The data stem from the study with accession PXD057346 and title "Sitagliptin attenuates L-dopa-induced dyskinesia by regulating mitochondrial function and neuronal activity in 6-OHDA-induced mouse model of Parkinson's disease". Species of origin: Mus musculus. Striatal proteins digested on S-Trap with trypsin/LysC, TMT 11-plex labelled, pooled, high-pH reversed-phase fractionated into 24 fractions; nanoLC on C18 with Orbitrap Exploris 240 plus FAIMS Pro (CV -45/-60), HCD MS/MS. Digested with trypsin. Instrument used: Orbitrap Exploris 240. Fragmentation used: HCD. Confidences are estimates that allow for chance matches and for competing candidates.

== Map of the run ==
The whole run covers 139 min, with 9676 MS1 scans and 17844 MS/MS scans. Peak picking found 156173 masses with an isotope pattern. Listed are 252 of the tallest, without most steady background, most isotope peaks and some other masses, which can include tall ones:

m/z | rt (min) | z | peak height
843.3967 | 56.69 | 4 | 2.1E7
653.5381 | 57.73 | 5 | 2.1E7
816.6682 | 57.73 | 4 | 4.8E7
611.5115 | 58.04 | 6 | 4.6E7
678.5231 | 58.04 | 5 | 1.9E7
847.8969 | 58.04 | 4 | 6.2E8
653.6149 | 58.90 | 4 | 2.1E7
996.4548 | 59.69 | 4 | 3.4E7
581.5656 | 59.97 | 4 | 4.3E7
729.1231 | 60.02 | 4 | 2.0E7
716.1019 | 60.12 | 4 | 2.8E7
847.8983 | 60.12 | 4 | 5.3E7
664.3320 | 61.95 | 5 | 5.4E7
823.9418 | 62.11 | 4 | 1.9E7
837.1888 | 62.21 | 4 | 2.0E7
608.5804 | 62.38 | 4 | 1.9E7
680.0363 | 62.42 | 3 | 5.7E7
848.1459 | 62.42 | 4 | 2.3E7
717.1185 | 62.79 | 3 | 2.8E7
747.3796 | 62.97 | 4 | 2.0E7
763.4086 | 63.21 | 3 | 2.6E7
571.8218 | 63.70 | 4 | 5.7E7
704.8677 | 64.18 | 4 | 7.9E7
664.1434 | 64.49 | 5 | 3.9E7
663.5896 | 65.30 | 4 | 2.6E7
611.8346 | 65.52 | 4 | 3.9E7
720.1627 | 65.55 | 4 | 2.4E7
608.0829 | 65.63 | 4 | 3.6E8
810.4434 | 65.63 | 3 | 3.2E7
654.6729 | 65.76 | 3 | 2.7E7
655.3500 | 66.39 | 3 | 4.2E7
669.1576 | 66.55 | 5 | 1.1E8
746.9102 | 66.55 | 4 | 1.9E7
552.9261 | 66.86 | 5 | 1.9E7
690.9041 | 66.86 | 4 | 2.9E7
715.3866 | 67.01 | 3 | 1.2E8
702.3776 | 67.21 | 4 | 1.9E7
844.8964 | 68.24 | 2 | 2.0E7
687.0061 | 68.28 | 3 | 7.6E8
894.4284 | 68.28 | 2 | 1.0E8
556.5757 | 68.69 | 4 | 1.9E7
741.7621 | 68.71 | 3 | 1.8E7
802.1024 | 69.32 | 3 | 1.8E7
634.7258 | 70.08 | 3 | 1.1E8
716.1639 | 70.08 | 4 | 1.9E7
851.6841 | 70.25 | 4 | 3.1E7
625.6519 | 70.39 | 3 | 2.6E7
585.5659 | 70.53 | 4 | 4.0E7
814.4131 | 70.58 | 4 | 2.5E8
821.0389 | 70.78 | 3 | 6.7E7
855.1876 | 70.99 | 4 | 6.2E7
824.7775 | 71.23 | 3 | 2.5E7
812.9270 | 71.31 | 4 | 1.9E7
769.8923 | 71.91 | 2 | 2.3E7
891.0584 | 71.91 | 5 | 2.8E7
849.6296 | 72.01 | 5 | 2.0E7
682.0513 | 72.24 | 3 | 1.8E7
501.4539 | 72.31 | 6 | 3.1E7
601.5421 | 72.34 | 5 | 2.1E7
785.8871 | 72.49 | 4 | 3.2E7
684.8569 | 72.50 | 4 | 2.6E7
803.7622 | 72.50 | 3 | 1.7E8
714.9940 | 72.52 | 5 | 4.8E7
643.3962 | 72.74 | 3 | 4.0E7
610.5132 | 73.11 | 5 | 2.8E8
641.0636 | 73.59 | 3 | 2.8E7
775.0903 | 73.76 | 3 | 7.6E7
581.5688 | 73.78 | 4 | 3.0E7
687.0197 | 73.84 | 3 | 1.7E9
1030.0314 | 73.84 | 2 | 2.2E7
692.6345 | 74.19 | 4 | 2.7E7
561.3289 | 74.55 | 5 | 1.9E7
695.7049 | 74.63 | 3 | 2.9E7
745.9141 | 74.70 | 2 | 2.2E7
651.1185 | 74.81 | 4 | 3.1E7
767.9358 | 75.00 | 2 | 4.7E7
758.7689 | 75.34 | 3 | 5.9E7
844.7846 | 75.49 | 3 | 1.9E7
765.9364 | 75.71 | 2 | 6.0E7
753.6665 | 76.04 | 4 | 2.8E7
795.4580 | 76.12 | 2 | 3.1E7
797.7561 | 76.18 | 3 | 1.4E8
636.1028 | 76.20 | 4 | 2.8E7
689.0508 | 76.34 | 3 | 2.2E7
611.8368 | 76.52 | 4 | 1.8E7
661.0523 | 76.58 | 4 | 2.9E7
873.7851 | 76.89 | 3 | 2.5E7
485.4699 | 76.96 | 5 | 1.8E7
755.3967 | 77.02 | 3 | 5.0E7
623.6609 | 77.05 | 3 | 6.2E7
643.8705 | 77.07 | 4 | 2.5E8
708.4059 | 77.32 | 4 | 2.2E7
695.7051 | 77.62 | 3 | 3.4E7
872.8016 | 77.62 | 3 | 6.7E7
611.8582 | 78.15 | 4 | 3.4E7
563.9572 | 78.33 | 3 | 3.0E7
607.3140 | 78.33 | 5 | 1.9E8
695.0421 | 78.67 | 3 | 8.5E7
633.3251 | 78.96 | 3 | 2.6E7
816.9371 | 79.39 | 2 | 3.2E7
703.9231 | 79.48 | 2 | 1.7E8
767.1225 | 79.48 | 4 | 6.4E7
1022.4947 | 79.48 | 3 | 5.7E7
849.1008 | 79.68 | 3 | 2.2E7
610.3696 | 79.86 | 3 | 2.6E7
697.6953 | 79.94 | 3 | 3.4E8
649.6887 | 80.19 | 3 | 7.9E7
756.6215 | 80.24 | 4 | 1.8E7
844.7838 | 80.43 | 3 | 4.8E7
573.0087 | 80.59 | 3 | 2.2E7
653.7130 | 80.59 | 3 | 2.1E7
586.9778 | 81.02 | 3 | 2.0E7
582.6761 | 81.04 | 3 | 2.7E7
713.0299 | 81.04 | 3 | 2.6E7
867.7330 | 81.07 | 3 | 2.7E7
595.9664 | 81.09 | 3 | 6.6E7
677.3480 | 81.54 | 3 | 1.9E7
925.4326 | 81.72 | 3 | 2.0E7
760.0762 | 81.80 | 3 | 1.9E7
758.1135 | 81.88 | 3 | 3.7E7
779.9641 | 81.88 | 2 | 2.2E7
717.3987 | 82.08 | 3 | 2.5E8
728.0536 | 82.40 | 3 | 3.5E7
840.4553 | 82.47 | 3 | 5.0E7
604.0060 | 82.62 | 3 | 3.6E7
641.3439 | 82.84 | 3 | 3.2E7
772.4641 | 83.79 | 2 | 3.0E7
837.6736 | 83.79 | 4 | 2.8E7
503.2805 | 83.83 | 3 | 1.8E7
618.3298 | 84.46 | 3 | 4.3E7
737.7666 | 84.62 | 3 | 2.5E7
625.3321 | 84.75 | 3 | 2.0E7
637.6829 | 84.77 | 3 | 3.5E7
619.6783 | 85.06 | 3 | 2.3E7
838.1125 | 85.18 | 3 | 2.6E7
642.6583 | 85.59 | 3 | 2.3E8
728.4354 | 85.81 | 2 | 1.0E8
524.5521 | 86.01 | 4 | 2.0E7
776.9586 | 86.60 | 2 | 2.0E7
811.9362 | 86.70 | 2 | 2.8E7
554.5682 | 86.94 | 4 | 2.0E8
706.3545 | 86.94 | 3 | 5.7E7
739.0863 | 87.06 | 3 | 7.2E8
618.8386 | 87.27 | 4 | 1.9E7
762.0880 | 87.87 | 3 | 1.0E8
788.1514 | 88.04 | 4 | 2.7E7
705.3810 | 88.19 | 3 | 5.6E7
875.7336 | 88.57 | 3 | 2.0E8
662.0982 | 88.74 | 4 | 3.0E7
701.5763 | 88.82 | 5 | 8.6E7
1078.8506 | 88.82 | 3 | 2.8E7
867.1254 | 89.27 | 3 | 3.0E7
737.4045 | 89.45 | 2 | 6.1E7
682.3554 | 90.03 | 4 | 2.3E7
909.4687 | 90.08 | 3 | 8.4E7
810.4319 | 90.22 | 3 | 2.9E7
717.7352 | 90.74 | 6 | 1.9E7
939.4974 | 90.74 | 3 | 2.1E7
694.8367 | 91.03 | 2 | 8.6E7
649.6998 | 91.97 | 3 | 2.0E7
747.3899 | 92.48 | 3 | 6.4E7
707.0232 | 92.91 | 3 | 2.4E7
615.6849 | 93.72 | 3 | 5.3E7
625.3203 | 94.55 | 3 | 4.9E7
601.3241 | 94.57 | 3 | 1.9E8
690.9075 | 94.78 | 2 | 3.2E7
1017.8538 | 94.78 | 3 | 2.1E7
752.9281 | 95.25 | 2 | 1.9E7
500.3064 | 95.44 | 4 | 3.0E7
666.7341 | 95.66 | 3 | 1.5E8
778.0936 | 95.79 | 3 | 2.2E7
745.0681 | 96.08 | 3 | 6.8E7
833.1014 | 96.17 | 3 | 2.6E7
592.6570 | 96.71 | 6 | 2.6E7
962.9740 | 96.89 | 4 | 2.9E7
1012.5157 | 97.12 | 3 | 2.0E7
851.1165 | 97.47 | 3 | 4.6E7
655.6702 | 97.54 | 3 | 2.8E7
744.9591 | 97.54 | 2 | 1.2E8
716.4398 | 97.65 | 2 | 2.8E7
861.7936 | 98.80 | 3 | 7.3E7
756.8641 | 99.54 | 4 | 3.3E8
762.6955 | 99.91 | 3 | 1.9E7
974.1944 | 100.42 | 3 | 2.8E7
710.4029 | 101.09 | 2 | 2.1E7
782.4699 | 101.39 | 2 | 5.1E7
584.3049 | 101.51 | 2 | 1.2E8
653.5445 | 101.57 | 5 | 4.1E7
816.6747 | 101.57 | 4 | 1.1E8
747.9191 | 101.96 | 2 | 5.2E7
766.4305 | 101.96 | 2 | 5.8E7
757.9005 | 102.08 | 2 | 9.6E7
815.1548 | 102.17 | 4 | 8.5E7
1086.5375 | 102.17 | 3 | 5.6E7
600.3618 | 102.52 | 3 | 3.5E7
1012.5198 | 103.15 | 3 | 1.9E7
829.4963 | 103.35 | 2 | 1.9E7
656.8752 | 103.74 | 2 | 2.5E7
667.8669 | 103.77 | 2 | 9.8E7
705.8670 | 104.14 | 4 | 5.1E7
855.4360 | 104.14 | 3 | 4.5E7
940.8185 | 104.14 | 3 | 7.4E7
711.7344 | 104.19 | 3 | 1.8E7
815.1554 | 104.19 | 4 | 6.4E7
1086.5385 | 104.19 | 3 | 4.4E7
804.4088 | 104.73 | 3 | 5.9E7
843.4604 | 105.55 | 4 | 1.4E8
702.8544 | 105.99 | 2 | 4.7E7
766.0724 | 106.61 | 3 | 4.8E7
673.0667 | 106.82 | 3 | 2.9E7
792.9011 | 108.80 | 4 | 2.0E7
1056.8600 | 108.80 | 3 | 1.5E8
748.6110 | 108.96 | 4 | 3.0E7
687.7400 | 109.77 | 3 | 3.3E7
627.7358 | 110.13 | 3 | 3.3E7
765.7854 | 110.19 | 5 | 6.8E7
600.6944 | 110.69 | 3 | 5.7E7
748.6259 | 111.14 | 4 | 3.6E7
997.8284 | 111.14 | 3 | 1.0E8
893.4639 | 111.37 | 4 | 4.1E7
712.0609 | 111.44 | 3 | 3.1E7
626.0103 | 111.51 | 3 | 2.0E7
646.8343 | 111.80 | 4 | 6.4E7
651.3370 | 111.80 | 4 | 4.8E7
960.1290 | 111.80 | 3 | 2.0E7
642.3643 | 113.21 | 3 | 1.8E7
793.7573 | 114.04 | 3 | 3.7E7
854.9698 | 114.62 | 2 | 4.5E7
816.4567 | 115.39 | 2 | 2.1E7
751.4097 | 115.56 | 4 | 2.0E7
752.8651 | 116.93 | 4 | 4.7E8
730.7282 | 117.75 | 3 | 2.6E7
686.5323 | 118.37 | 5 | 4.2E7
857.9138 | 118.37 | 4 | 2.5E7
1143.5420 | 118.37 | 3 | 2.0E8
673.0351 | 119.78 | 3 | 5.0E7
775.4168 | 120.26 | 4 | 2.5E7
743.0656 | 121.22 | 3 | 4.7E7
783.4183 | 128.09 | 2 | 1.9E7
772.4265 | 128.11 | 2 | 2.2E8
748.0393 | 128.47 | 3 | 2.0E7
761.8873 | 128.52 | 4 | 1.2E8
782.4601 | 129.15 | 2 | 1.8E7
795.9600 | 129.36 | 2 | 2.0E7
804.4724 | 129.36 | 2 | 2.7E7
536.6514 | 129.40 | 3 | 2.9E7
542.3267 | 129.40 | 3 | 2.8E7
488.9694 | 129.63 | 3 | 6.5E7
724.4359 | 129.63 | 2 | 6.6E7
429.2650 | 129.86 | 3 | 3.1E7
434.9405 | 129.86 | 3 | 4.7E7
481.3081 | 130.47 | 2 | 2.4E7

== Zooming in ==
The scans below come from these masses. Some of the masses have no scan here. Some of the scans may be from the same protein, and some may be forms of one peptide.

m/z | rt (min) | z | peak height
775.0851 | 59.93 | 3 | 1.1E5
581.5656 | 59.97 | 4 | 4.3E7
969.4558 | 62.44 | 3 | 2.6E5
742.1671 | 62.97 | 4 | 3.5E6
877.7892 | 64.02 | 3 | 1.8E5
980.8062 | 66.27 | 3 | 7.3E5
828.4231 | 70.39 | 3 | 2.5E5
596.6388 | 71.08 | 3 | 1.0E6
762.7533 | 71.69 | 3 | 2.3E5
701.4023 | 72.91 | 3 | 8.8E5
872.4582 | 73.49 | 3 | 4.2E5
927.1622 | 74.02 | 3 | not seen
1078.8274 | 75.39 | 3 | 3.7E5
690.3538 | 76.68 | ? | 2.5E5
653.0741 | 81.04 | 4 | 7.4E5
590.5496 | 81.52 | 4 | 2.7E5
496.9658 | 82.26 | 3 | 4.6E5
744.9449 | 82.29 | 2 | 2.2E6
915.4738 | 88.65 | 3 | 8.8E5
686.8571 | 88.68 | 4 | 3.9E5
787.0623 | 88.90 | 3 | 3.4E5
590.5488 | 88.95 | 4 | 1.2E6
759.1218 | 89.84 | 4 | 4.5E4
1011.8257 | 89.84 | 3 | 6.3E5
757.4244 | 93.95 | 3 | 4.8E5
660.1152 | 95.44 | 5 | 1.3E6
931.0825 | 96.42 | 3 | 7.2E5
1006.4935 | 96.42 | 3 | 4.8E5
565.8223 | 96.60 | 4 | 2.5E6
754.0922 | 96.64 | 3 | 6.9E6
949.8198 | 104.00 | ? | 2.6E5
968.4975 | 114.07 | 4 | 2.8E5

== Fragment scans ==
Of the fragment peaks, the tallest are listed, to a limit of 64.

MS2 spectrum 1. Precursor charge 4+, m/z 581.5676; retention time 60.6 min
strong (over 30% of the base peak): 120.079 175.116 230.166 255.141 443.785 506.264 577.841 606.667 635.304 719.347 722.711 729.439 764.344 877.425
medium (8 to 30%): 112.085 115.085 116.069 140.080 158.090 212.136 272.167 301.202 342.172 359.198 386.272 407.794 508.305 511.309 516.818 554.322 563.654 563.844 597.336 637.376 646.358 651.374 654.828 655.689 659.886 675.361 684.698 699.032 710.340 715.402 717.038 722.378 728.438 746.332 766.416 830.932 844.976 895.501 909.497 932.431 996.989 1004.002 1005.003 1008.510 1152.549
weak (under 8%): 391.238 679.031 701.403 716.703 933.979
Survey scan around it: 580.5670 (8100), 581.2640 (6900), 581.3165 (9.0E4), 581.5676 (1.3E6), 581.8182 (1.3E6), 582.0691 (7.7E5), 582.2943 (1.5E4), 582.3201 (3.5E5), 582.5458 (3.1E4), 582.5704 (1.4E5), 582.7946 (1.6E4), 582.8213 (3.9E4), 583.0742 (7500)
Candidate: [TMT6plex]-ALK[TMT6plex]DERFQLEEFSPR
Conf.: 0.99
Ions assigned: 112.085 R-NH3 immonium, 120.079 F immonium, 158.090 y1-NH3, 175.116 y1, 230.166 cleaved tag, 255.141 y2-NH3, 272.167 y2, 301.202 b1, 342.172 y3-NH3, 359.198 y3, 386.272 b3²⁺, 391.238 b6³⁺, 443.785 b4²⁺, 506.264 y4, 508.305 b5²⁺, 563.654 b10³⁺, 577.841 b6-NH3²⁺, 606.667 b11³⁺, 635.304 y5, 651.374 b7-NH3²⁺, 654.828 y10²⁺, 655.689 b12³⁺, 659.886 b7²⁺, 684.698 b13³⁺, 710.340 y11-H2O²⁺, 715.402 b8-NH3²⁺, 719.347 y11²⁺, 746.332 y6-H2O, 764.344 y6, 844.976 b10²⁺, 877.425 y7, 909.497 b11²⁺, 1152.549 y9

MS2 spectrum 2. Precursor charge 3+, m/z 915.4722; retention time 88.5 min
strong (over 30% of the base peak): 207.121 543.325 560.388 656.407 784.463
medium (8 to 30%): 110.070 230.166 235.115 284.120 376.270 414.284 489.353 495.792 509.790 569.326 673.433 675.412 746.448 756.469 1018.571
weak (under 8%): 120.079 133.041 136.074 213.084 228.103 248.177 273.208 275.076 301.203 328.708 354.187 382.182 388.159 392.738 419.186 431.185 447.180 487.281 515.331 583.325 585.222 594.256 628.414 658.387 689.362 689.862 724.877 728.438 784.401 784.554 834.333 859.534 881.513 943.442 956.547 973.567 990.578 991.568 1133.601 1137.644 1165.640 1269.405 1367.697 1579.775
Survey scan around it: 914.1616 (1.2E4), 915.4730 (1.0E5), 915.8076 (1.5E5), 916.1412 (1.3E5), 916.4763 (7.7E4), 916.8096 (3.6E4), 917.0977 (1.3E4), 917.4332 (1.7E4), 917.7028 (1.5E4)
Candidate: [TMT6plex]-AIELQPHFPDAYC[Carbamidomethyl]NLAN[Deamidated]ALK[TMT6plex]
Conf.: 0.99
Ions assigned: 110.070 H immonium, 120.079 F immonium, 133.041 C(cam) immonium, 136.074 Y immonium, 207.121 internal-PH-CO, 213.084 internal-PD, 230.166 cleaved tag, 235.115 internal-PH, 273.208 a1, 275.076 internal-C[Carbamidomethyl]N, 284.120 internal-PDA, 301.203 b1, 376.270 y1, 382.182 internal-PHF, 388.159 internal-C[Carbamidomethyl]NL, 414.284 b2, 431.185 internal-FPDA, 447.180 internal-PDAY, 489.353 y2, 509.790 b7²⁺, 515.331 a3, 543.325 b3, 560.388 y3, 583.325 b8²⁺, 594.256 internal-PHFPD, 628.414 a4, 656.407 b4, 658.387 y4-NH3, 675.412 y4, 689.362 b10²⁺, 689.862 b10²⁺+i, 724.877 b11²⁺, 746.448 y5, 756.469 a5, 784.463 b5, 859.534 y6, 881.513 b6, 943.442 b14²⁺, 956.547 y7-NH3, 973.567 y7, 990.578 a7, 1018.571 b7, 1133.601 y8, 1137.644 a8, 1165.640 b8, 1367.697 y10, 1579.775 y12

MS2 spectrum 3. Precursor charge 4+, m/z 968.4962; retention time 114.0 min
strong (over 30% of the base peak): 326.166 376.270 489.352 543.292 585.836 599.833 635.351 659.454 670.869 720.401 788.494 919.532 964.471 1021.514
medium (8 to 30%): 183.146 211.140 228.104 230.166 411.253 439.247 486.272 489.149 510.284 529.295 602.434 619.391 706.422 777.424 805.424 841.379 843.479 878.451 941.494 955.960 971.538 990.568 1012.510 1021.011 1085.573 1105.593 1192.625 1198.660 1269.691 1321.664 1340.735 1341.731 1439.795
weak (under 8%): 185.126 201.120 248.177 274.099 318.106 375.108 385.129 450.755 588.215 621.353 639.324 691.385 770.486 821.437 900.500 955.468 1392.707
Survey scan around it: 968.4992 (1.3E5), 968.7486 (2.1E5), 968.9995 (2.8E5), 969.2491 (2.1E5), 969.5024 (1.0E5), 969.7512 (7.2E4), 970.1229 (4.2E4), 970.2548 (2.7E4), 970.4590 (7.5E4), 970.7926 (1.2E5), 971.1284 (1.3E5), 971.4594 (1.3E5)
Candidate: [TMT6plex]-YLLSHGANIAAVNSDGDLPLDLAESDAMEGLLK[TMT6plex]
Conf.: 0.99
Ions assigned: 183.146 internal-LP-CO, 185.126 internal-IA, 201.120 internal-LS, 211.140 internal-LP, 230.166 cleaved tag, 274.099 internal-SDA, 318.106 internal-DAM, 326.166 internal-DLP, 375.108 internal-SDGD, 376.270 y1, 439.247 internal-DLPL, 450.755 b6²⁺, 486.272 b7²⁺, 489.352 y2, 510.284 internal-PLDLA, 543.292 b8²⁺, 599.833 b9²⁺, 602.434 y3, 619.391 b3, 635.351 b10²⁺, 639.324 internal-PLDLAE, 659.454 y4, 670.869 b11²⁺, 706.422 b4, 720.401 b12²⁺, 770.486 y5-H2O, 777.424 b13²⁺, 788.494 y5, 843.479 b5, 878.451 b15²⁺, 900.500 b6, 919.532 y6, 955.468 b17-H2O²⁺, 955.960 b17-NH3²⁺, 964.471 b17²⁺, 971.538 b7, 990.568 y7, 1012.510 b18-NH3²⁺, 1021.011 b18²⁺, 1021.514 y17-NH3²⁺, 1085.573 b8, 1105.593 y8, 1192.625 y9, 1198.660 b9, 1269.691 b10, 1321.664 y10, 1340.735 b11, 1341.731 b11+i, 1392.707 y11, 1439.795 b12

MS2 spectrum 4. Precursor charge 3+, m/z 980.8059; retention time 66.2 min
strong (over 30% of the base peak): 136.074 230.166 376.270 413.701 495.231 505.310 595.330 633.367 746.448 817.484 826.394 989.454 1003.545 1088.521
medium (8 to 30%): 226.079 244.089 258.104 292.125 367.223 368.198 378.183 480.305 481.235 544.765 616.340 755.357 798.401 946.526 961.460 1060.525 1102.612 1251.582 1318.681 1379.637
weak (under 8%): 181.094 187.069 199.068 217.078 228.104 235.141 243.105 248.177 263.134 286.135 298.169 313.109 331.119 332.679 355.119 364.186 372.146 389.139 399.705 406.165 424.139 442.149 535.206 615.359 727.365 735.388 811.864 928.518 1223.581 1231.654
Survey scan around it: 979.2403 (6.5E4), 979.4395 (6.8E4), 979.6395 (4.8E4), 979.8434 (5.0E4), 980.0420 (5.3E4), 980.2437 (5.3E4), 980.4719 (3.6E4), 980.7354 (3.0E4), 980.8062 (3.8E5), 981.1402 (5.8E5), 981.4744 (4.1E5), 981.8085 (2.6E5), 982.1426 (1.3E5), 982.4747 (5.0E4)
Candidate: [TMT6plex]-HIDC[Carbamidomethyl]AYVYQNESEVGEAIQEK[TMT6plex]
Conf.: 0.99
Ions assigned: 136.074 Y immonium, 187.069 internal-GE, 199.068 internal-ES-H2O, 217.078 internal-ES, 226.079 internal-NE-H2O, 230.166 cleaved tag, 235.141 internal-YV-CO, 243.105 internal-QN, 244.089 internal-NE, 258.104 internal-QE, 263.134 internal-YV, 286.135 internal-EVG, 292.125 internal-YQ, 298.169 b3²⁺, 313.109 internal-NES-H2O, 331.119 internal-NES, 367.223 b1, 372.146 internal-QNE, 376.270 y1, 378.183 b4²⁺, 389.139 internal-IDC[Carbamidomethyl], 406.165 internal-YQN, 413.701 b5²⁺, 480.305 b2, 495.231 b6²⁺, 505.310 y2, 535.206 internal-YQNE, 544.765 b7²⁺, 595.330 b3, 615.359 y3-H2O, 633.367 y3, 727.365 a4, 746.448 y4, 755.357 b4, 798.401 a5, 811.864 b11²⁺, 817.484 y5, 826.394 b5, 928.518 y6-H2O, 946.526 y6, 961.460 a6, 989.454 b6, 1003.545 y7, 1060.525 a7, 1088.521 b7, 1102.612 y8, 1223.581 a8, 1231.654 y9, 1251.582 b8, 1318.681 y10, 1379.637 b9

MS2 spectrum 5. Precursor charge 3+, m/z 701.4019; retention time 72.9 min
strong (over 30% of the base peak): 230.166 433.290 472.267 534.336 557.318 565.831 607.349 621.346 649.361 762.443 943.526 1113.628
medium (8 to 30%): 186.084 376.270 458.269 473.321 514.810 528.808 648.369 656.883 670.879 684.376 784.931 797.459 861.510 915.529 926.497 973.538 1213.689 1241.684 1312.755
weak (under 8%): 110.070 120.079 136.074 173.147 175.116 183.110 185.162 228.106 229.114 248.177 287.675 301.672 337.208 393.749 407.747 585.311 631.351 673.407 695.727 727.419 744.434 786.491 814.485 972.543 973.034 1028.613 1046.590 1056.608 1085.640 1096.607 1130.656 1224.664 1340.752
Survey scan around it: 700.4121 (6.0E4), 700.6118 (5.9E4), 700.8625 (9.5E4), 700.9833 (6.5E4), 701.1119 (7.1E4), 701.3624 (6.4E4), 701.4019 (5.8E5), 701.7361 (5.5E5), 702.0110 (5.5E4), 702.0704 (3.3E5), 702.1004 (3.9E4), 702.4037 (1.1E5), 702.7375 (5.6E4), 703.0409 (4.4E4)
Candidate: [TMT6plex]-SREVLELGQVLDTGK[TMT6plex]
Conf.: 0.99
Ions assigned: 186.084 internal-GQ, 229.114 internal-EV, 230.166 cleaved tag, 301.672 b3²⁺, 376.270 y1, 407.747 b5²⁺, 433.290 y2, 472.267 b6²⁺, 528.808 b7²⁺, 534.336 y3, 557.318 b8²⁺, 585.311 b3-NH3, 621.346 b9²⁺, 631.351 y4-H2O, 649.361 y4, 670.879 b10²⁺, 684.376 b4-NH3, 695.727 p-NH3³⁺, 727.419 b11²⁺, 744.434 y5-H2O, 762.443 y5, 784.931 b12²⁺, 786.491 a5, 797.459 b5-NH3, 814.485 b5, 861.510 y6, 915.529 a6, 926.497 b6-NH3, 943.526 b6, 972.543 y7-NH3, 1028.613 a7, 1046.590 y8, 1056.608 b7, 1085.640 a8, 1096.607 b8-NH3, 1113.628 b8, 1213.689 a9, 1224.664 b9-NH3, 1241.684 b9, 1312.755 a10, 1340.752 b10

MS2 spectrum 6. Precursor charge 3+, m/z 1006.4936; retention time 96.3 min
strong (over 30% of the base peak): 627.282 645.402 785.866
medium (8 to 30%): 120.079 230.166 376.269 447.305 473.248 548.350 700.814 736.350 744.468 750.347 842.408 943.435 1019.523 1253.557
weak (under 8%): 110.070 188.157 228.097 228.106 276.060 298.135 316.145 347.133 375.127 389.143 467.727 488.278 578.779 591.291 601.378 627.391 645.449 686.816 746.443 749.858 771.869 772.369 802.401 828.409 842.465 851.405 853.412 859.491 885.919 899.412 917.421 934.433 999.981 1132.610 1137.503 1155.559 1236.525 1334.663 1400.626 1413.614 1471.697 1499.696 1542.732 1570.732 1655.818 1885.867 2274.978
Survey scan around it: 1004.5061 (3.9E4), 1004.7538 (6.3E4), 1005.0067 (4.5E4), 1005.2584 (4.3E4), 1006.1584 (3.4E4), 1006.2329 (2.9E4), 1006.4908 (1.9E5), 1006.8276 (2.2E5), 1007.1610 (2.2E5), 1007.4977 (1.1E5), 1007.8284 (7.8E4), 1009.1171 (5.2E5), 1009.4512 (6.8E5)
Candidate: [TMT6plex]-GADRMSSFGDFVALSDIC[Carbamidomethyl]DVPTAK[TMT6plex]
Conf.: 0.99
Ions assigned: 120.079 F immonium, 230.166 cleaved tag, 276.060 internal-C[Carbamidomethyl]D, 298.135 internal-LSD-H2O, 316.145 internal-LSD, 375.127 internal-C[Carbamidomethyl]DV, 376.269 y1, 389.143 internal-DIC[Carbamidomethyl], 447.305 y2, 467.727 b7²⁺, 473.248 b3, 548.350 y3, 627.282 b10²⁺, 627.391 y4-H2O, 645.402 y4, 700.814 b11²⁺, 744.468 y5, 750.347 b12²⁺, 785.866 b13²⁺, 842.408 b14²⁺, 842.465 y6-NH3, 859.491 y6, 885.919 b15²⁺, 917.421 b7-NH3, 934.433 b16-H2O²⁺, 943.435 b16²⁺, 999.981 b17²⁺, 1019.523 y7, 1132.610 y8, 1137.503 b19²⁺, 1236.525 b10-NH3, 1253.557 b10, 1334.663 y10, 1400.626 b11, 1471.697 a12, 1499.696 b12, 1542.732 a13, 1570.732 b13, 1885.867 b16

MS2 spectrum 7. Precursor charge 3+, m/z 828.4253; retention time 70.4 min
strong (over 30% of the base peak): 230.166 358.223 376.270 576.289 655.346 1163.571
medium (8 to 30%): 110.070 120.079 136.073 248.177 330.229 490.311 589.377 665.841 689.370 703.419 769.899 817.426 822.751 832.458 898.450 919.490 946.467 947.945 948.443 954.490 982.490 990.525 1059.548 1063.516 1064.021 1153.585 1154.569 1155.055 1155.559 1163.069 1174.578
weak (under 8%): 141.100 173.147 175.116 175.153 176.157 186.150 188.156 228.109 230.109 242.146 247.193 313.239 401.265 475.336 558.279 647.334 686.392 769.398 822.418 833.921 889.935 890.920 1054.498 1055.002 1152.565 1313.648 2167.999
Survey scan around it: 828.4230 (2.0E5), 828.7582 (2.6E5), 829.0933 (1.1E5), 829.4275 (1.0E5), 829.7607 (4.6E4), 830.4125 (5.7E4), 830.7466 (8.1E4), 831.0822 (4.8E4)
Candidate: [TMT6plex]-QW[Dioxidation]LQEIDRYASENVNK[TMT6plex]
Conf.: 0.90
Ions assigned: 136.073 Y immonium, 230.166 cleaved tag, 242.146 internal-LQ, 330.229 a1, 358.223 b1, 376.270 y1, 490.311 y2, 558.279 b2-H2O, 576.289 b2, 589.377 y3, 655.346 y9²⁺, 665.841 b8²⁺, 686.392 y4-NH3, 689.370 b3, 703.419 y4, 769.398 y11²⁺, 769.899 y11²⁺+i, 817.426 b4, 822.418 p-H2O³⁺, 822.751 p-NH3³⁺, 832.458 y5, 833.921 y12²⁺, 890.920 b12²⁺, 919.490 y6, 946.467 b5, 947.945 b13²⁺, 948.443 b13²⁺+i, 954.490 y14²⁺, 990.525 y7, 1054.498 b15²⁺, 1055.002 y15-NH3²⁺, 1059.548 b6, 1063.516 y15²⁺, 1064.021 y15²⁺+i, 1153.585 y8, 1174.578 b7, 1313.648 b8-NH3

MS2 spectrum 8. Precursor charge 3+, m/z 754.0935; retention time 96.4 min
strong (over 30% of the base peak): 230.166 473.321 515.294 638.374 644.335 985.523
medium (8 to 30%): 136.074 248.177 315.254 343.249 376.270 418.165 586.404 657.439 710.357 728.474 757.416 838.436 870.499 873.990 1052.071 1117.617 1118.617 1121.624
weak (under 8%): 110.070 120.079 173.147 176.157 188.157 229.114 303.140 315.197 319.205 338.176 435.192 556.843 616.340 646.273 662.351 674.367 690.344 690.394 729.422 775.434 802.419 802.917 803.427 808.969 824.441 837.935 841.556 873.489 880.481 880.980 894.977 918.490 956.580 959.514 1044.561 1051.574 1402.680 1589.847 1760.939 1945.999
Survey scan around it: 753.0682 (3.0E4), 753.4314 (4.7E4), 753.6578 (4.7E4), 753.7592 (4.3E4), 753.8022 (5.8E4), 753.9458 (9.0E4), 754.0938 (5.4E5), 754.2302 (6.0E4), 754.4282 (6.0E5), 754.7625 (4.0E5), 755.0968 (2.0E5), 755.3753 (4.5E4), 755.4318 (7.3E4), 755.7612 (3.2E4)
Candidate: [TMT6plex]-LGDEILDYRDLAALPK[TMT6plex]
Conf.: 0.99
Ions assigned: 136.074 Y immonium, 229.114 internal-LD, 230.166 cleaved tag, 315.254 a1, 343.249 b1, 376.270 y1, 435.192 internal-DYR, 473.321 y2, 515.294 b3, 556.843 y8²⁺, 586.404 y3, 616.340 a4, 638.374 y9²⁺, 644.335 b4, 657.439 y4, 710.357 b10²⁺, 728.474 y5, 729.422 a5, 757.416 b5, 802.419 b12²⁺, 802.917 b12²⁺+i, 803.427 b12²⁺+2i, 808.969 y12²⁺, 837.935 b13²⁺, 838.436 b13²⁺+i, 841.556 y6, 870.499 b6, 873.489 y13²⁺, 873.990 y13²⁺+i, 956.580 y7, 959.514 y15²⁺, 985.523 b7, 1402.680 b10-NH3

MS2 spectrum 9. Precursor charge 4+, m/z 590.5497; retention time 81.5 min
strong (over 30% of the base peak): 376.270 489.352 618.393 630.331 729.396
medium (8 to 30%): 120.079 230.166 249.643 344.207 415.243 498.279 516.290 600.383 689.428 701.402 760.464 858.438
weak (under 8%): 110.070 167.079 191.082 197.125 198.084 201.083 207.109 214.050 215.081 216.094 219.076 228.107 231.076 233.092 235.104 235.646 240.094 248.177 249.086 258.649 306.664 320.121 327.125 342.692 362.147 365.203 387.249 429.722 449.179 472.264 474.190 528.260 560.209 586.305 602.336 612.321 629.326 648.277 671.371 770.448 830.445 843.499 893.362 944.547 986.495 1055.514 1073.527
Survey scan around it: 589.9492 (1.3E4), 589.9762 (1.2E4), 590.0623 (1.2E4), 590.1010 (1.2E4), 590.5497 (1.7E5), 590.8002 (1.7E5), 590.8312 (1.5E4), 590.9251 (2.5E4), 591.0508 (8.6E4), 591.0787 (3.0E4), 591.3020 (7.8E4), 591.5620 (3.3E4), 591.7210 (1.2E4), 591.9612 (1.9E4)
Candidate: [TMT6plex]-NATNVEQSFM[Oxidation]TMAAEIK[TMT6plex]
Conf.: 0.55
Next best: [TMT6plex]-NATNVEQSFMTM[Oxidation]AAEIK[TMT6plex] (0.40)
The fragments leave the site open.
Ions assigned (top candidate): 120.079 F immonium, 198.084 internal-TN-H2O, 201.083 internal-AE, 207.109 internal-SF-CO, 215.081 internal-TM-H2O, 216.094 internal-TN, 230.166 cleaved tag, 231.076 internal-M[Oxidation]T-H2O, 233.092 internal-TM, 235.104 internal-SF, 249.086 internal-M[Oxidation]T, 344.207 b1, 376.270 y1, 387.249 a2, 415.243 b2, 489.352 y2, 498.279 b3-H2O, 516.290 b3, 600.383 y3-H2O, 602.336 a4, 612.321 b4-H2O, 618.393 y3, 630.331 b4, 689.428 y4, 701.402 a5, 729.396 b5, 760.464 y5, 830.445 a6, 858.438 b6, 986.495 b7, 1055.514 b8-H2O, 1073.527 b8

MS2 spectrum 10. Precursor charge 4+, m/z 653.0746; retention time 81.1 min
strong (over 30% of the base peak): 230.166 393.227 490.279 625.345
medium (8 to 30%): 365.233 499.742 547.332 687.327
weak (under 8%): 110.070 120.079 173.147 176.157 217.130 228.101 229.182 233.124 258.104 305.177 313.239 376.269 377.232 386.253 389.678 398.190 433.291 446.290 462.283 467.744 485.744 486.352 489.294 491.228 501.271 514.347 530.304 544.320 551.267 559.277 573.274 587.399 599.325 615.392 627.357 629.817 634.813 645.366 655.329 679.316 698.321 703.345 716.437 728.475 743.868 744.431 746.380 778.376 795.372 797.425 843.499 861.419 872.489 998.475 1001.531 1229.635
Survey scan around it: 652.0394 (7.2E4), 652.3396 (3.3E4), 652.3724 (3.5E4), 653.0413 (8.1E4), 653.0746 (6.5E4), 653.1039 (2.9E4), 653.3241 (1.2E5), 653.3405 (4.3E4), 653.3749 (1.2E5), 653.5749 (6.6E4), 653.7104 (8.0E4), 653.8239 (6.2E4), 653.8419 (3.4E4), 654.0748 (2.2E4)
Candidate: [TMT6plex]-VM[Oxidation]AEANHFIDLSQIPC[Trioxidation]NGK[TMT6plex]
Conf.: 0.90
Ions assigned: 110.070 H immonium, 120.079 F immonium, 230.166 cleaved tag, 376.269 y1, 389.678 y5-NH3²⁺, 398.190 y5²⁺, 433.291 y2, 491.228 b7-NH3²⁺, 499.742 b7²⁺, 530.304 y3-NH3, 547.332 y3, 573.274 b8²⁺, 629.817 b9²⁺, 687.327 b10²⁺, 698.321 y4, 743.868 b11²⁺, 778.376 b12-H2O²⁺, 795.372 y5, 797.425 b6-CH4SO, 861.419 b6, 998.475 b7

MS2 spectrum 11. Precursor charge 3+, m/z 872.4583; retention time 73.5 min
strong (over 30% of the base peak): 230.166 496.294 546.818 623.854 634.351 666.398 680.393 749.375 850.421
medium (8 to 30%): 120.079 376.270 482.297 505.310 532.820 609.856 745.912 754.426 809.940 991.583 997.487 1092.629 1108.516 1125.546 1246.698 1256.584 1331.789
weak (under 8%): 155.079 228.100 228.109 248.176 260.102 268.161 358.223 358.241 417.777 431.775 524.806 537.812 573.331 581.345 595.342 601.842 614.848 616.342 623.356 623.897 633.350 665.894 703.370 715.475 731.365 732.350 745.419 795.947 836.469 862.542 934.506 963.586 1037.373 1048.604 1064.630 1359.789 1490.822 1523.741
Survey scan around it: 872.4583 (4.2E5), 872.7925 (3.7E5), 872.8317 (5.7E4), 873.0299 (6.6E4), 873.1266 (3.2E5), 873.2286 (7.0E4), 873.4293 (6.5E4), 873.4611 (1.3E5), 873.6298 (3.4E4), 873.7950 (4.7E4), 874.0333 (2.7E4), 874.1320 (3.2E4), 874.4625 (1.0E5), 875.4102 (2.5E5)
Candidate: [TMT6plex]-QK[TMT6plex]FETPGIMQFTN[Deamidated]EEK[TMT6plex]
Conf.: 0.99
Ions assigned: 120.079 F immonium, 155.079 internal-PG, 230.166 cleaved tag, 260.102 internal-MQ, 268.161 internal-PGI, 358.223 b1, 358.241 b2²⁺, 376.270 y1, 431.775 b3²⁺, 496.294 b4²⁺, 505.310 y2, 537.812 b5-H2O²⁺, 546.818 b5²⁺, 595.342 b6²⁺, 614.848 b7-H2O²⁺, 616.342 y3-H2O, 623.854 b7²⁺, 634.351 y3, 680.393 b8²⁺, 715.475 b2, 731.365 y4-H2O, 732.350 y4-NH3, 745.912 b9²⁺, 749.375 y4, 809.940 b10²⁺, 850.421 y5, 862.542 b3, 963.586 a4, 991.583 b4, 997.487 y6, 1064.630 a5, 1092.629 b5, 1108.516 y7-NH3, 1125.546 y7, 1246.698 b7, 1256.584 y8, 1331.789 a8, 1359.789 b8, 1490.822 b9, 1523.741 y11

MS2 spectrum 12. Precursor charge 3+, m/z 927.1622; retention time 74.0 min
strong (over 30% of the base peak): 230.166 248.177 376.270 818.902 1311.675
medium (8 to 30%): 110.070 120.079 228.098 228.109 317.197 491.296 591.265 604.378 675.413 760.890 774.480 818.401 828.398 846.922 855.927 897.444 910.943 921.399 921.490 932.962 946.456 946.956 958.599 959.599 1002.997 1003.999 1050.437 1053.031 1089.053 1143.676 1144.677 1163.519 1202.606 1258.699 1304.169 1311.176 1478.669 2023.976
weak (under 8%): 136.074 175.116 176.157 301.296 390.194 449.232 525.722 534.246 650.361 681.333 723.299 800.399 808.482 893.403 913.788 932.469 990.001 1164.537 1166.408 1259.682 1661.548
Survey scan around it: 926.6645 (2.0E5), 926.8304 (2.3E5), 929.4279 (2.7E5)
Candidate: [TMT6plex]-SC[Carbamidomethyl]GGC[Carbamidomethyl]GLEIK[TMT6plex]N[Deamidated]GQALVALDK[TMT6plex] isolated at M+1
Conf.: 0.90
Ions assigned: 230.166 cleaved tag, 317.197 b1, 376.270 y1, 449.232 a2, 491.296 y2, 534.246 b3, 591.265 b4, 604.378 y3, 675.413 y4, 760.890 b10²⁺, 774.480 y5, 808.482 y11²⁺, 818.401 b11²⁺, 818.902 b11²⁺+i, 893.403 a7, 910.943 b13²⁺, 921.399 b7, 946.456 b14²⁺, 946.956 b14²⁺+i, 958.599 y7, 959.599 y7+i, 1002.997 b15²⁺, 1050.437 b8, 1143.676 y9, 1144.677 y9+i, 1163.519 b9, 1258.699 y10

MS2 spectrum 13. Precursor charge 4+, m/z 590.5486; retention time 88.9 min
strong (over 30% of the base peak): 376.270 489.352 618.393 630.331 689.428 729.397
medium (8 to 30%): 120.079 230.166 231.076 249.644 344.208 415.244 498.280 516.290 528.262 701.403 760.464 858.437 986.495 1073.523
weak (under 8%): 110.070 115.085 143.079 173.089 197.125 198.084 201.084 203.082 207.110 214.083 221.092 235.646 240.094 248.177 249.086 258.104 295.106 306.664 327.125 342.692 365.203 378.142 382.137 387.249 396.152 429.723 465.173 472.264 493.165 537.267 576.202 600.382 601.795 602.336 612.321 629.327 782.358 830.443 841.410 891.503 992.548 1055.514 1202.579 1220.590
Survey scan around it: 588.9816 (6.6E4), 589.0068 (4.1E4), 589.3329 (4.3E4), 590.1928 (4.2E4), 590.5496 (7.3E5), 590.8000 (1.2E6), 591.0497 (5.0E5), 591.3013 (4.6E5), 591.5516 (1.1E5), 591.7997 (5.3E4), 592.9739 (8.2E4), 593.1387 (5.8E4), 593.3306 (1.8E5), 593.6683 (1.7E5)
Candidate: [TMT6plex]-NATNVEQSFM[Oxidation]TMAAEIK[TMT6plex]
Conf.: 0.98
Ions assigned: 115.085 internal-AA-CO, 120.079 F immonium, 143.079 internal-AA, 173.089 internal-AT, 201.084 internal-AE, 203.082 internal-MA, 221.092 internal-M[Oxidation]T-CO, 230.166 cleaved tag, 231.076 internal-M[Oxidation]T-H2O, 240.094 internal-EQ-H2O, 249.086 internal-M[Oxidation]T, 258.104 internal-EQ, 295.106 internal-FM[Oxidation], 344.208 b1, 376.270 y1, 378.142 internal-FM[Oxidation]T-H2O, 382.137 internal-SFM[Oxidation], 387.249 a2, 396.152 internal-FM[Oxidation]T, 415.244 b2, 489.352 y2, 498.280 b3-H2O, 516.290 b3, 600.382 y3-H2O, 602.336 a4, 612.321 b4-H2O, 618.393 y3, 630.331 b4, 689.428 y4, 701.403 a5, 729.397 b5, 760.464 y5, 830.443 a6, 841.410 b6-NH3, 858.437 b6, 891.503 y6, 986.495 b7, 992.548 y7, 1055.514 b8-H2O, 1073.523 b8, 1202.579 b9-H2O, 1220.590 b9

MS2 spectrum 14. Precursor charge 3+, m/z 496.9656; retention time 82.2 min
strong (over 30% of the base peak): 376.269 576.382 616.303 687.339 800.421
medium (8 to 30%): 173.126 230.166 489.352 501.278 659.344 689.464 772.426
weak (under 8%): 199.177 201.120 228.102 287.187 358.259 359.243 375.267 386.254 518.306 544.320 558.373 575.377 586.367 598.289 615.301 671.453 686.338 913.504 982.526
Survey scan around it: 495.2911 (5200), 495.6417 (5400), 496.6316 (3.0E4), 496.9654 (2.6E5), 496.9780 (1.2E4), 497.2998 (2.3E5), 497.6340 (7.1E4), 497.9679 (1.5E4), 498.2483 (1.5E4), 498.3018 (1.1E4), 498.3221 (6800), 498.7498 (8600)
Candidate: [TMT6plex]-GVDDALLSLK[TMT6plex]
Conf.: 0.99
Ions assigned: 173.126 internal-LS-CO, 201.120 internal-LS, 230.166 cleaved tag, 287.187 b1, 358.259 a2, 359.243 y1-NH3, 376.269 y1, 386.254 b2, 489.352 y2, 501.278 b3, 558.373 y3-H2O, 576.382 y3, 598.289 b4-H2O, 616.303 b4, 659.344 a5, 671.453 y4-H2O, 687.339 b5, 689.464 y4, 772.426 a6, 800.421 b6, 913.504 b7, 982.526 b8-H2O

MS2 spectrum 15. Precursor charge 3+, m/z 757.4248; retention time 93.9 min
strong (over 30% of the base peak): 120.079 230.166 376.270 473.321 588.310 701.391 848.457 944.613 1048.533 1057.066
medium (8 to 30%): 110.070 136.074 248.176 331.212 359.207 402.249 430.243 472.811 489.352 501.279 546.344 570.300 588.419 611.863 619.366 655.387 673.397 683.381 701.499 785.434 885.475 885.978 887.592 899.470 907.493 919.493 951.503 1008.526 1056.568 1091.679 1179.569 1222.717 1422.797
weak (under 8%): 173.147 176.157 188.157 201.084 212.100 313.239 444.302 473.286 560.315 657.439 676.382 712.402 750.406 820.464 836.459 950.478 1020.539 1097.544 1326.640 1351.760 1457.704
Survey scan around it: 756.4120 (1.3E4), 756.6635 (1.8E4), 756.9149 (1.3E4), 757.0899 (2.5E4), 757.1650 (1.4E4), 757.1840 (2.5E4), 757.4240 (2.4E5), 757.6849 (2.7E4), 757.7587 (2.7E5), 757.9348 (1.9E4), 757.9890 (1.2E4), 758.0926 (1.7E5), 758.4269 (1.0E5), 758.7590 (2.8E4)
Candidate: [TMT6plex]-EAASLFAEMFGGK[TMT6plex]PK[TMT6plex]
Conf.: 0.99
Ions assigned: 120.079 F immonium, 201.084 internal-AE, 230.166 cleaved tag, 331.212 a1, 359.207 b1, 376.270 y1, 402.249 a2, 430.243 b2, 444.302 y4²⁺, 472.811 y5²⁺, 473.286 a3, 473.321 y2, 501.279 b3, 546.344 y6²⁺, 560.315 a4, 570.300 b4-H2O, 588.310 b4, 611.863 y7²⁺, 619.366 internal-FGGK[TMT6plex], 673.397 a5, 676.382 y8²⁺, 683.381 b5-H2O, 701.391 b5, 785.434 y10²⁺, 820.464 a6, 848.457 b6, 887.592 y4, 899.470 b13²⁺, 919.493 b7, 944.613 y5, 1020.539 a8, 1048.533 b8, 1091.679 y6, 1179.569 b9, 1222.717 y7, 1326.640 b10, 1351.760 y8, 1422.797 y9

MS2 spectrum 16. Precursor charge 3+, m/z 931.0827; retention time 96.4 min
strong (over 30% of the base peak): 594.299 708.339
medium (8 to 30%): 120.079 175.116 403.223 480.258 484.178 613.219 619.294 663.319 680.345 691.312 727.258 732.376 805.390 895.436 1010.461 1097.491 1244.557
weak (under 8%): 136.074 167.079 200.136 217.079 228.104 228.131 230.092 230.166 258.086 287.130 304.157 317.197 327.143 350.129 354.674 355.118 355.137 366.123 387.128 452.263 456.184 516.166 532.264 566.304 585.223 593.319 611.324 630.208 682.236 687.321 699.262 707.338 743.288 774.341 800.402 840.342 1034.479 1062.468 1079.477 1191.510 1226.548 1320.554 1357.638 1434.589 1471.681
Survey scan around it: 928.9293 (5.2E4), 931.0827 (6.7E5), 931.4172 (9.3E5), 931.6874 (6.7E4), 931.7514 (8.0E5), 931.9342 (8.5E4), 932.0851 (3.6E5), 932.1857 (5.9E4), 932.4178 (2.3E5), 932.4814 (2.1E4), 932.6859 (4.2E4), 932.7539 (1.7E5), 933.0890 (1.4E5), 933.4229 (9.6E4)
Candidate: [TMT6plex]-SYNNPPC[Carbamidomethyl]EENLFSDYISEVER
Conf.: 0.99
Ions assigned: 120.079 F immonium, 136.074 Y immonium, 175.116 y1, 200.136 internal-NL-CO, 217.079 internal-SE, 228.131 internal-NL, 230.092 internal-PC[Carbamidomethyl]-CO, 230.166 cleaved tag, 258.086 internal-PC[Carbamidomethyl], 287.130 y2-NH3, 304.157 y2, 317.197 b1, 350.129 internal-FSD, 355.137 internal-PPC[Carbamidomethyl], 366.123 internal-SDY, 387.128 internal-PC[Carbamidomethyl]E, 403.223 y3, 452.263 a2, 480.258 b2, 484.178 internal-PPC[Carbamidomethyl]E, 516.166 internal-PC[Carbamidomethyl]EE, 532.264 y4, 566.304 a3, 594.299 b3, 613.219 internal-PPC[Carbamidomethyl]EE, 619.294 y5, 630.208 internal-PC[Carbamidomethyl]EEN, 680.345 a4, 691.312 b4-NH3, 708.339 b4, 727.258 internal-PPC[Carbamidomethyl]EEN, 732.376 y6, 743.288 internal-PC[Carbamidomethyl]EENL, 805.390 b5, 895.436 y7, 1010.461 y8, 1034.479 a7, 1062.468 b7, 1079.477 y9-H2O, 1097.491 y9, 1191.510 b8, 1226.548 y10-H2O, 1244.557 y10, 1320.554 b9, 1357.638 y11, 1434.589 b10, 1471.681 y12

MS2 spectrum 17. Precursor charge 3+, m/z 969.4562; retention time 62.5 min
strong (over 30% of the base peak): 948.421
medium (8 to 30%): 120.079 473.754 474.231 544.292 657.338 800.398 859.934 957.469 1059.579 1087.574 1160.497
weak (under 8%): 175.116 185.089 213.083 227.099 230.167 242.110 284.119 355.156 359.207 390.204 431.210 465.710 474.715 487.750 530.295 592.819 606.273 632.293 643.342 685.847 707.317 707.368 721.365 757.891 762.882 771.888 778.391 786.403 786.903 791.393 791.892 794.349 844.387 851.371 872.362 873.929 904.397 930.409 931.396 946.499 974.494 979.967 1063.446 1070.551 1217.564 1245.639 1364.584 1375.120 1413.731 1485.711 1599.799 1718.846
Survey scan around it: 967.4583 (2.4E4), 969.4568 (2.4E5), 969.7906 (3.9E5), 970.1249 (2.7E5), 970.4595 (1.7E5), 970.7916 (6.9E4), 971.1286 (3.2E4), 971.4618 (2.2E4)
Candidate: [TMT6plex]-EDSRGSLIPEGATGFPDPGSTSENTR
Conf.: 0.99
Ions assigned: 120.079 F immonium, 175.116 y1, 185.089 internal-PD-CO, 213.083 internal-PD, 227.099 internal-PE, 230.167 cleaved tag, 242.110 internal-PGS, 284.119 internal-PEG, 355.156 internal-PEGA, 359.207 b1, 390.204 y3, 431.210 b6²⁺, 465.710 y9-H2O²⁺, 474.231 b2, 474.715 y9²⁺, 487.750 b7²⁺, 544.292 b8²⁺, 592.819 b9²⁺, 606.273 y5, 657.338 b10²⁺, 685.847 b11²⁺, 707.317 y6, 721.365 b12²⁺, 762.882 b13-H2O²⁺, 771.888 b13²⁺, 791.393 b14-H2O²⁺, 791.892 b14-NH3²⁺, 794.349 y7, 800.398 b14²⁺, 844.387 b6-NH3, 851.371 y8, 873.929 b15²⁺, 930.409 y9-H2O, 931.396 y9-NH3, 946.499 a7, 948.421 y9, 957.469 b7-NH3, 974.494 b7, 979.967 b17²⁺, 1059.579 a8, 1063.446 y10, 1070.551 b8-NH3, 1087.574 b8, 1160.497 y11, 1364.584 y13, 1599.799 b14

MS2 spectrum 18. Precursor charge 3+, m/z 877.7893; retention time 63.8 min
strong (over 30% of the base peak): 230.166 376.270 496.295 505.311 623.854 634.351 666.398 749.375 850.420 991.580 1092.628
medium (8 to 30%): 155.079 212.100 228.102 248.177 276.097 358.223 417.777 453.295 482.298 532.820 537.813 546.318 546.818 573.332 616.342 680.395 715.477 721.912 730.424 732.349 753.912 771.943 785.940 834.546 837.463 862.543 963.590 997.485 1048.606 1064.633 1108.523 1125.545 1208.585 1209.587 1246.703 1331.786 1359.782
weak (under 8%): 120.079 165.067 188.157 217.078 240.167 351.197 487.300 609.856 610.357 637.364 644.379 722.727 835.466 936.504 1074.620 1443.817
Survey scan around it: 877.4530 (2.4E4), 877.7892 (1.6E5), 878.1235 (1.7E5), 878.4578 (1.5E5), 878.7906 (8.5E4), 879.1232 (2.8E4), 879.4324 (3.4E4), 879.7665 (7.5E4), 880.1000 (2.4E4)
Compared with scan 11, this peptide measures about 15.99 Da heavier. Shared peaks include scan 11's b8²⁺, y1, y2, y3, y4, y5, y6 and y7. Shifted by that mass, divided by the ion's charge: that scan's b9²⁺ to 753.912.
Candidate: [TMT6plex]-QK[TMT6plex]FETPGIM[Oxidation]QFTN[Deamidated]EEK[TMT6plex]
Conf.: 0.99
Ions assigned: 120.079 F immonium, 155.079 internal-PG, 217.078 internal-TN[Deamidated], 230.166 cleaved tag, 276.097 internal-M[Oxidation]Q, 358.223 b1, 376.270 y1, 487.300 y2-H2O, 496.295 b4²⁺, 505.311 y2, 537.813 b5-H2O²⁺, 546.818 b5²⁺, 616.342 y3-H2O, 623.854 b7²⁺, 634.351 y3, 680.395 b8²⁺, 715.477 b2, 732.349 y4-NH3, 749.375 y4, 753.912 b9²⁺, 834.546 a3, 850.420 y5, 862.543 b3, 963.590 a4, 991.580 b4, 997.485 y6, 1064.633 a5, 1074.620 b5-H2O, 1092.628 b5, 1108.523 y7-NH3, 1125.545 y7, 1208.585 y8-CH4SO, 1209.587 y8-CH4SO+i, 1246.703 b7, 1331.786 a8, 1359.782 b8

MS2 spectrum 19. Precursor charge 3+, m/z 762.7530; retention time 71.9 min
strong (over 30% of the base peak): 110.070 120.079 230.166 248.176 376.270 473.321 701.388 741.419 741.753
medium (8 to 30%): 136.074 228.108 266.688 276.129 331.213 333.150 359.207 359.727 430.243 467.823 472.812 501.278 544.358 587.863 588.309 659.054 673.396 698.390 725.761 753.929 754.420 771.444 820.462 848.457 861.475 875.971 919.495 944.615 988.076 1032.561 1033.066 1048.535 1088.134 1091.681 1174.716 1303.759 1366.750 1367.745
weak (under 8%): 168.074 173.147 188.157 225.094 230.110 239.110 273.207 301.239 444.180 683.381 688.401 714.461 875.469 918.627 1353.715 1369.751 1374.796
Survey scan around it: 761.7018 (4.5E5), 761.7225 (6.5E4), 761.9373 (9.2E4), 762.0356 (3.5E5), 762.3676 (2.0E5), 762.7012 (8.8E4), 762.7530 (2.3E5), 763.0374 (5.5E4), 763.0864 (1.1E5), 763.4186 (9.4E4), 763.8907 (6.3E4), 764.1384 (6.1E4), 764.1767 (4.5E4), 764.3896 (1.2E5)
Compared with scan 15, this peptide measures about 15.98 Da heavier. Recurring here: scan 15's b6, b7, b8, y1, y2, y5, y5²⁺ and y6. Shifted by that mass: that scan's y8 to 1367.745.
Candidate: [TMT6plex]-EAASLFAEM[Oxidation]FGGK[TMT6plex]PK[TMT6plex]
Conf.: 0.99
Ions assigned: 120.079 F immonium, 230.110 internal-AAS, 230.166 cleaved tag, 331.213 a1, 359.207 b1, 376.270 y1, 430.243 b2, 472.812 y5²⁺, 473.321 y2, 501.278 b3, 588.309 b4, 673.396 a5, 683.381 b5-H2O, 701.388 b5, 741.419 p-CH4SO³⁺, 741.753 p-CH4SO³⁺+i, 820.462 a6, 848.457 b6, 919.495 b7, 944.615 y5, 1048.535 b8, 1091.681 y6, 1174.716 y7-CH4SO, 1303.759 y8-CH4SO, 1367.745 y8, 1374.796 y9-CH4SO

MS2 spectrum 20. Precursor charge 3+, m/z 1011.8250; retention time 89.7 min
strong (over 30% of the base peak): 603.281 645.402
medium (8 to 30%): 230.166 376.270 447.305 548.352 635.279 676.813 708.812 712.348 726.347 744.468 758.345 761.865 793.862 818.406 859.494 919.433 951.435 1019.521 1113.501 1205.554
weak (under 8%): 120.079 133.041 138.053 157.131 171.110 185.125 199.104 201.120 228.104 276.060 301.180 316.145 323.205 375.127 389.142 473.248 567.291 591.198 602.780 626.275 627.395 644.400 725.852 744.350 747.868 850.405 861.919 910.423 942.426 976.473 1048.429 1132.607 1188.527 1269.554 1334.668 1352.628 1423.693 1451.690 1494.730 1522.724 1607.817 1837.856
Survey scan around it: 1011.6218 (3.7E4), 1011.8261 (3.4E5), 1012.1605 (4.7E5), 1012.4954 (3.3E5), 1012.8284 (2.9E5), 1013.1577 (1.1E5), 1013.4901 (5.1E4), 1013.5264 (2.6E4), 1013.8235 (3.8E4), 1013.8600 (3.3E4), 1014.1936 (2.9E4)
Relative to scan 6, this peptide measures about 15.99 Da heavier. Shared peaks include scan 6's y2, y3, y4, y5, y6, y7, y8 and y10. Shifted by that mass, divided by the ion's charge: scan 6's b10 to 1269.554, b10²⁺ to 635.279, b11²⁺ to 708.812, b12²⁺ to 758.345, b13²⁺ to 793.862.
Candidate: [TMT6plex]-GADRM[Oxidation]SSFGDFVALSDIC[Carbamidomethyl]DVPTAK[TMT6plex]
Conf.: 0.99
Ions assigned: 120.079 F immonium, 133.041 C(cam) immonium, 157.131 internal-AL-CO, 171.110 internal-VA, 185.125 internal-AL, 199.104 internal-PT, 201.120 internal-LS, 230.166 cleaved tag, 276.060 internal-C[Carbamidomethyl]D, 316.145 internal-LSD, 323.205 y4²⁺, 375.127 internal-C[Carbamidomethyl]DV, 376.270 y1, 389.142 internal-DIC[Carbamidomethyl], 447.305 y2, 473.248 b3, 548.352 y3, 626.275 b10-H2O²⁺, 627.395 y4-H2O, 635.279 b10²⁺, 645.402 y4, 708.812 b11²⁺, 744.468 y5, 758.345 b12²⁺, 793.862 b13²⁺, 850.405 b14²⁺, 859.494 y6, 942.426 b16-H2O²⁺, 951.435 b16²⁺, 1019.521 y7, 1132.607 y8, 1205.554 b10-CH4SO, 1269.554 b10, 1334.668 y10, 1352.628 b11-CH4SO, 1451.690 b12-CH4SO, 1522.724 b13-CH4SO, 1837.856 b16-CH4SO

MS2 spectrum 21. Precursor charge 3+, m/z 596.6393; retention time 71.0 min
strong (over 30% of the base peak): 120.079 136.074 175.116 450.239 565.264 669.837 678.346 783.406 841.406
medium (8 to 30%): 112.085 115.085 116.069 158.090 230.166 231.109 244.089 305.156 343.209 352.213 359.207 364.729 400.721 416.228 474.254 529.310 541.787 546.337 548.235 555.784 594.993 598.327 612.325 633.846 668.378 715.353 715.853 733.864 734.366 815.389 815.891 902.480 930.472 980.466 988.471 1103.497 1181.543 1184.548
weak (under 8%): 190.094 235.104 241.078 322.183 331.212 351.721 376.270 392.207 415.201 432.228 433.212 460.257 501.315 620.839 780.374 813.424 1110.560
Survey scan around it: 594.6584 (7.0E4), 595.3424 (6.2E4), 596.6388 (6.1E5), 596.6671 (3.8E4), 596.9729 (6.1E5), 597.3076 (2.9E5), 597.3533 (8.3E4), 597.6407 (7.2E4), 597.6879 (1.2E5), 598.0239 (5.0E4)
Candidate: [TMT6plex]-EGLRDFYLDQFR
Conf.: 0.99
Ions assigned: 112.085 R-NH3 immonium, 120.079 F immonium, 136.074 Y immonium, 158.090 y1-NH3, 175.116 y1, 230.166 cleaved tag, 244.089 internal-DQ, 305.156 y2-NH3, 322.183 y2, 331.212 a1, 343.209 b4²⁺, 359.207 b1, 392.207 b5-NH3²⁺, 400.721 b5²⁺, 416.228 b2, 432.228 y3-H2O, 433.212 y3-NH3, 450.239 y3, 474.254 b6²⁺, 501.315 a3, 529.310 b3, 548.235 y4-NH3, 555.784 b7²⁺, 565.264 y4, 612.325 b8²⁺, 668.378 b4-NH3, 669.837 b9²⁺, 678.346 y5, 715.353 y11²⁺, 715.853 y11²⁺+i, 733.864 b10²⁺, 734.366 b10²⁺+i, 783.406 b5-NH3, 841.406 y6, 930.472 b6-NH3, 988.471 y7, 1103.497 y8, 1110.560 b7

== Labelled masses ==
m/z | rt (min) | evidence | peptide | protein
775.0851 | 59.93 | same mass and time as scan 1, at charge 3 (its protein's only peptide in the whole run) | [TMT6plex]-ALK[TMT6plex]DERFQLEEFSPR | Cadm4 (rests on one peptide)
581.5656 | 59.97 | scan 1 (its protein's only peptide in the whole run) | [TMT6plex]-ALK[TMT6plex]DERFQLEEFSPR | Cadm4 (rests on one peptide)
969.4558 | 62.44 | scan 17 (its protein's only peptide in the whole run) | [TMT6plex]-EDSRGSLIPEGATGFPDPGSTSENTR | Dock11 (rests on one peptide)
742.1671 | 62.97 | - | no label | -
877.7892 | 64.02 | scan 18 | [TMT6plex]-QK[TMT6plex]FETPGIM[Oxidation]QFTN[Deamidated]EEK[TMT6plex] | Ogdh
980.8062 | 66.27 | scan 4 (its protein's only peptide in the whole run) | [TMT6plex]-HIDC[Carbamidomethyl]AYVYQNESEVGEAIQEK[TMT6plex] | Akr1b10 (rests on one peptide)
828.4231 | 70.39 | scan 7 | [TMT6plex]-QW[Dioxidation]LQEIDRYASENVNK[TMT6plex] | Rab1a (or a close relative)
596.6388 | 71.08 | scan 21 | [TMT6plex]-EGLRDFYLDQFR | Grin2b
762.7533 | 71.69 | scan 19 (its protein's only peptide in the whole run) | [TMT6plex]-EAASLFAEM[Oxidation]FGGK[TMT6plex]PK[TMT6plex] | Gprasp1 (rests on one peptide)
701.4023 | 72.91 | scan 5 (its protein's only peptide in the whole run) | [TMT6plex]-SREVLELGQVLDTGK[TMT6plex] | Cnpy4 (rests on one peptide)
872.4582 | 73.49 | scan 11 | [TMT6plex]-QK[TMT6plex]FETPGIMQFTN[Deamidated]EEK[TMT6plex] | Ogdh
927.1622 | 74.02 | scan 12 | [TMT6plex]-SC[Carbamidomethyl]GGC[Carbamidomethyl]GLEIK[TMT6plex]N[Deamidated]GQALVALDK[TMT6plex] isolated at M+1 | Ablim2
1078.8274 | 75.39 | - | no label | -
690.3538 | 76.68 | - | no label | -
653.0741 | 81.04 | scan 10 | [TMT6plex]-VM[Oxidation]AEANHFIDLSQIPC[Trioxidation]NGK[TMT6plex] | Ogt
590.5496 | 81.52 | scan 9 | [TMT6plex]-NATNVEQSFM[Oxidation]TMAAEIK[TMT6plex] (site uncertain) | Rab1a
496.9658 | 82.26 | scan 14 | [TMT6plex]-GVDDALLSLK[TMT6plex] | Grin2b
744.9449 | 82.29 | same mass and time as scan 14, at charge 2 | [TMT6plex]-GVDDALLSLK[TMT6plex] | Grin2b
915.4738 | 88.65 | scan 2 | [TMT6plex]-AIELQPHFPDAYC[Carbamidomethyl]NLAN[Deamidated]ALK[TMT6plex] | Ogt
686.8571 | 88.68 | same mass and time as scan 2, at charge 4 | [TMT6plex]-AIELQPHFPDAYC[Carbamidomethyl]NLAN[Deamidated]ALK[TMT6plex] | Ogt
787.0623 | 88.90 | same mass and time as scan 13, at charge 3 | [TMT6plex]-NATNVEQSFM[Oxidation]TMAAEIK[TMT6plex] | Rab1a
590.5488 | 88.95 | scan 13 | [TMT6plex]-NATNVEQSFM[Oxidation]TMAAEIK[TMT6plex] | Rab1a
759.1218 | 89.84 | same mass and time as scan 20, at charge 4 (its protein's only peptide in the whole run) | [TMT6plex]-GADRM[Oxidation]SSFGDFVALSDIC[Carbamidomethyl]DVPTAK[TMT6plex] | Atic (rests on one peptide)
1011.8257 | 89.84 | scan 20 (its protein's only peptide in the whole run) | [TMT6plex]-GADRM[Oxidation]SSFGDFVALSDIC[Carbamidomethyl]DVPTAK[TMT6plex] | Atic (rests on one peptide)
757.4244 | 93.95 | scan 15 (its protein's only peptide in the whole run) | [TMT6plex]-EAASLFAEMFGGK[TMT6plex]PK[TMT6plex] | Gprasp1 (rests on one peptide)
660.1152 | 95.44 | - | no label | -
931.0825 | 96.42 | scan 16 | [TMT6plex]-SYNNPPC[Carbamidomethyl]EENLFSDYISEVER | Grin2b
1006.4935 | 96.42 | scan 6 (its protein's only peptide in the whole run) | [TMT6plex]-GADRMSSFGDFVALSDIC[Carbamidomethyl]DVPTAK[TMT6plex] | Atic (rests on one peptide)
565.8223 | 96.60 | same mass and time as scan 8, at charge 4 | [TMT6plex]-LGDEILDYRDLAALPK[TMT6plex] | Ablim2
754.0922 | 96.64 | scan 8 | [TMT6plex]-LGDEILDYRDLAALPK[TMT6plex] | Ablim2
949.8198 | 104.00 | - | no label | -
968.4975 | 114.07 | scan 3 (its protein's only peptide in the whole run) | [TMT6plex]-YLLSHGANIAAVNSDGDLPLDLAESDAMEGLLK[TMT6plex] | Ppp1r12c (rests on one peptide)

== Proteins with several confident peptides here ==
- Scans 2 and 10: 2 peptides of UDP-N-acetylglucosamine--peptide N-acetylglucosaminyltransferase 110 kDa subunit (Ogt, Q8CGY8). These scans cover residues 285-304 and 605-623 of its 1046 residues.
- Scans 7, 9 and 13: 2 peptides of Ras-related protein Rab-1A (Rab1a, P62821). These scans cover residues 104-119 and 157-173 of its 205 residues. 1 of the peptides could also come from a close relative.
- Scans 8 and 12: 2 peptides of Actin-binding LIM protein 2 (Ablim2, Q8BL65). These scans cover residues 152-171 and 303-318 of its 612 residues.
- Scans 14, 16 and 21: 3 peptides of Glutamate receptor ionotropic, NMDA 2B (Grin2b, Q01097). These scans cover residues 713-722, 948-968 and 1127-1138 of its 1482 residues.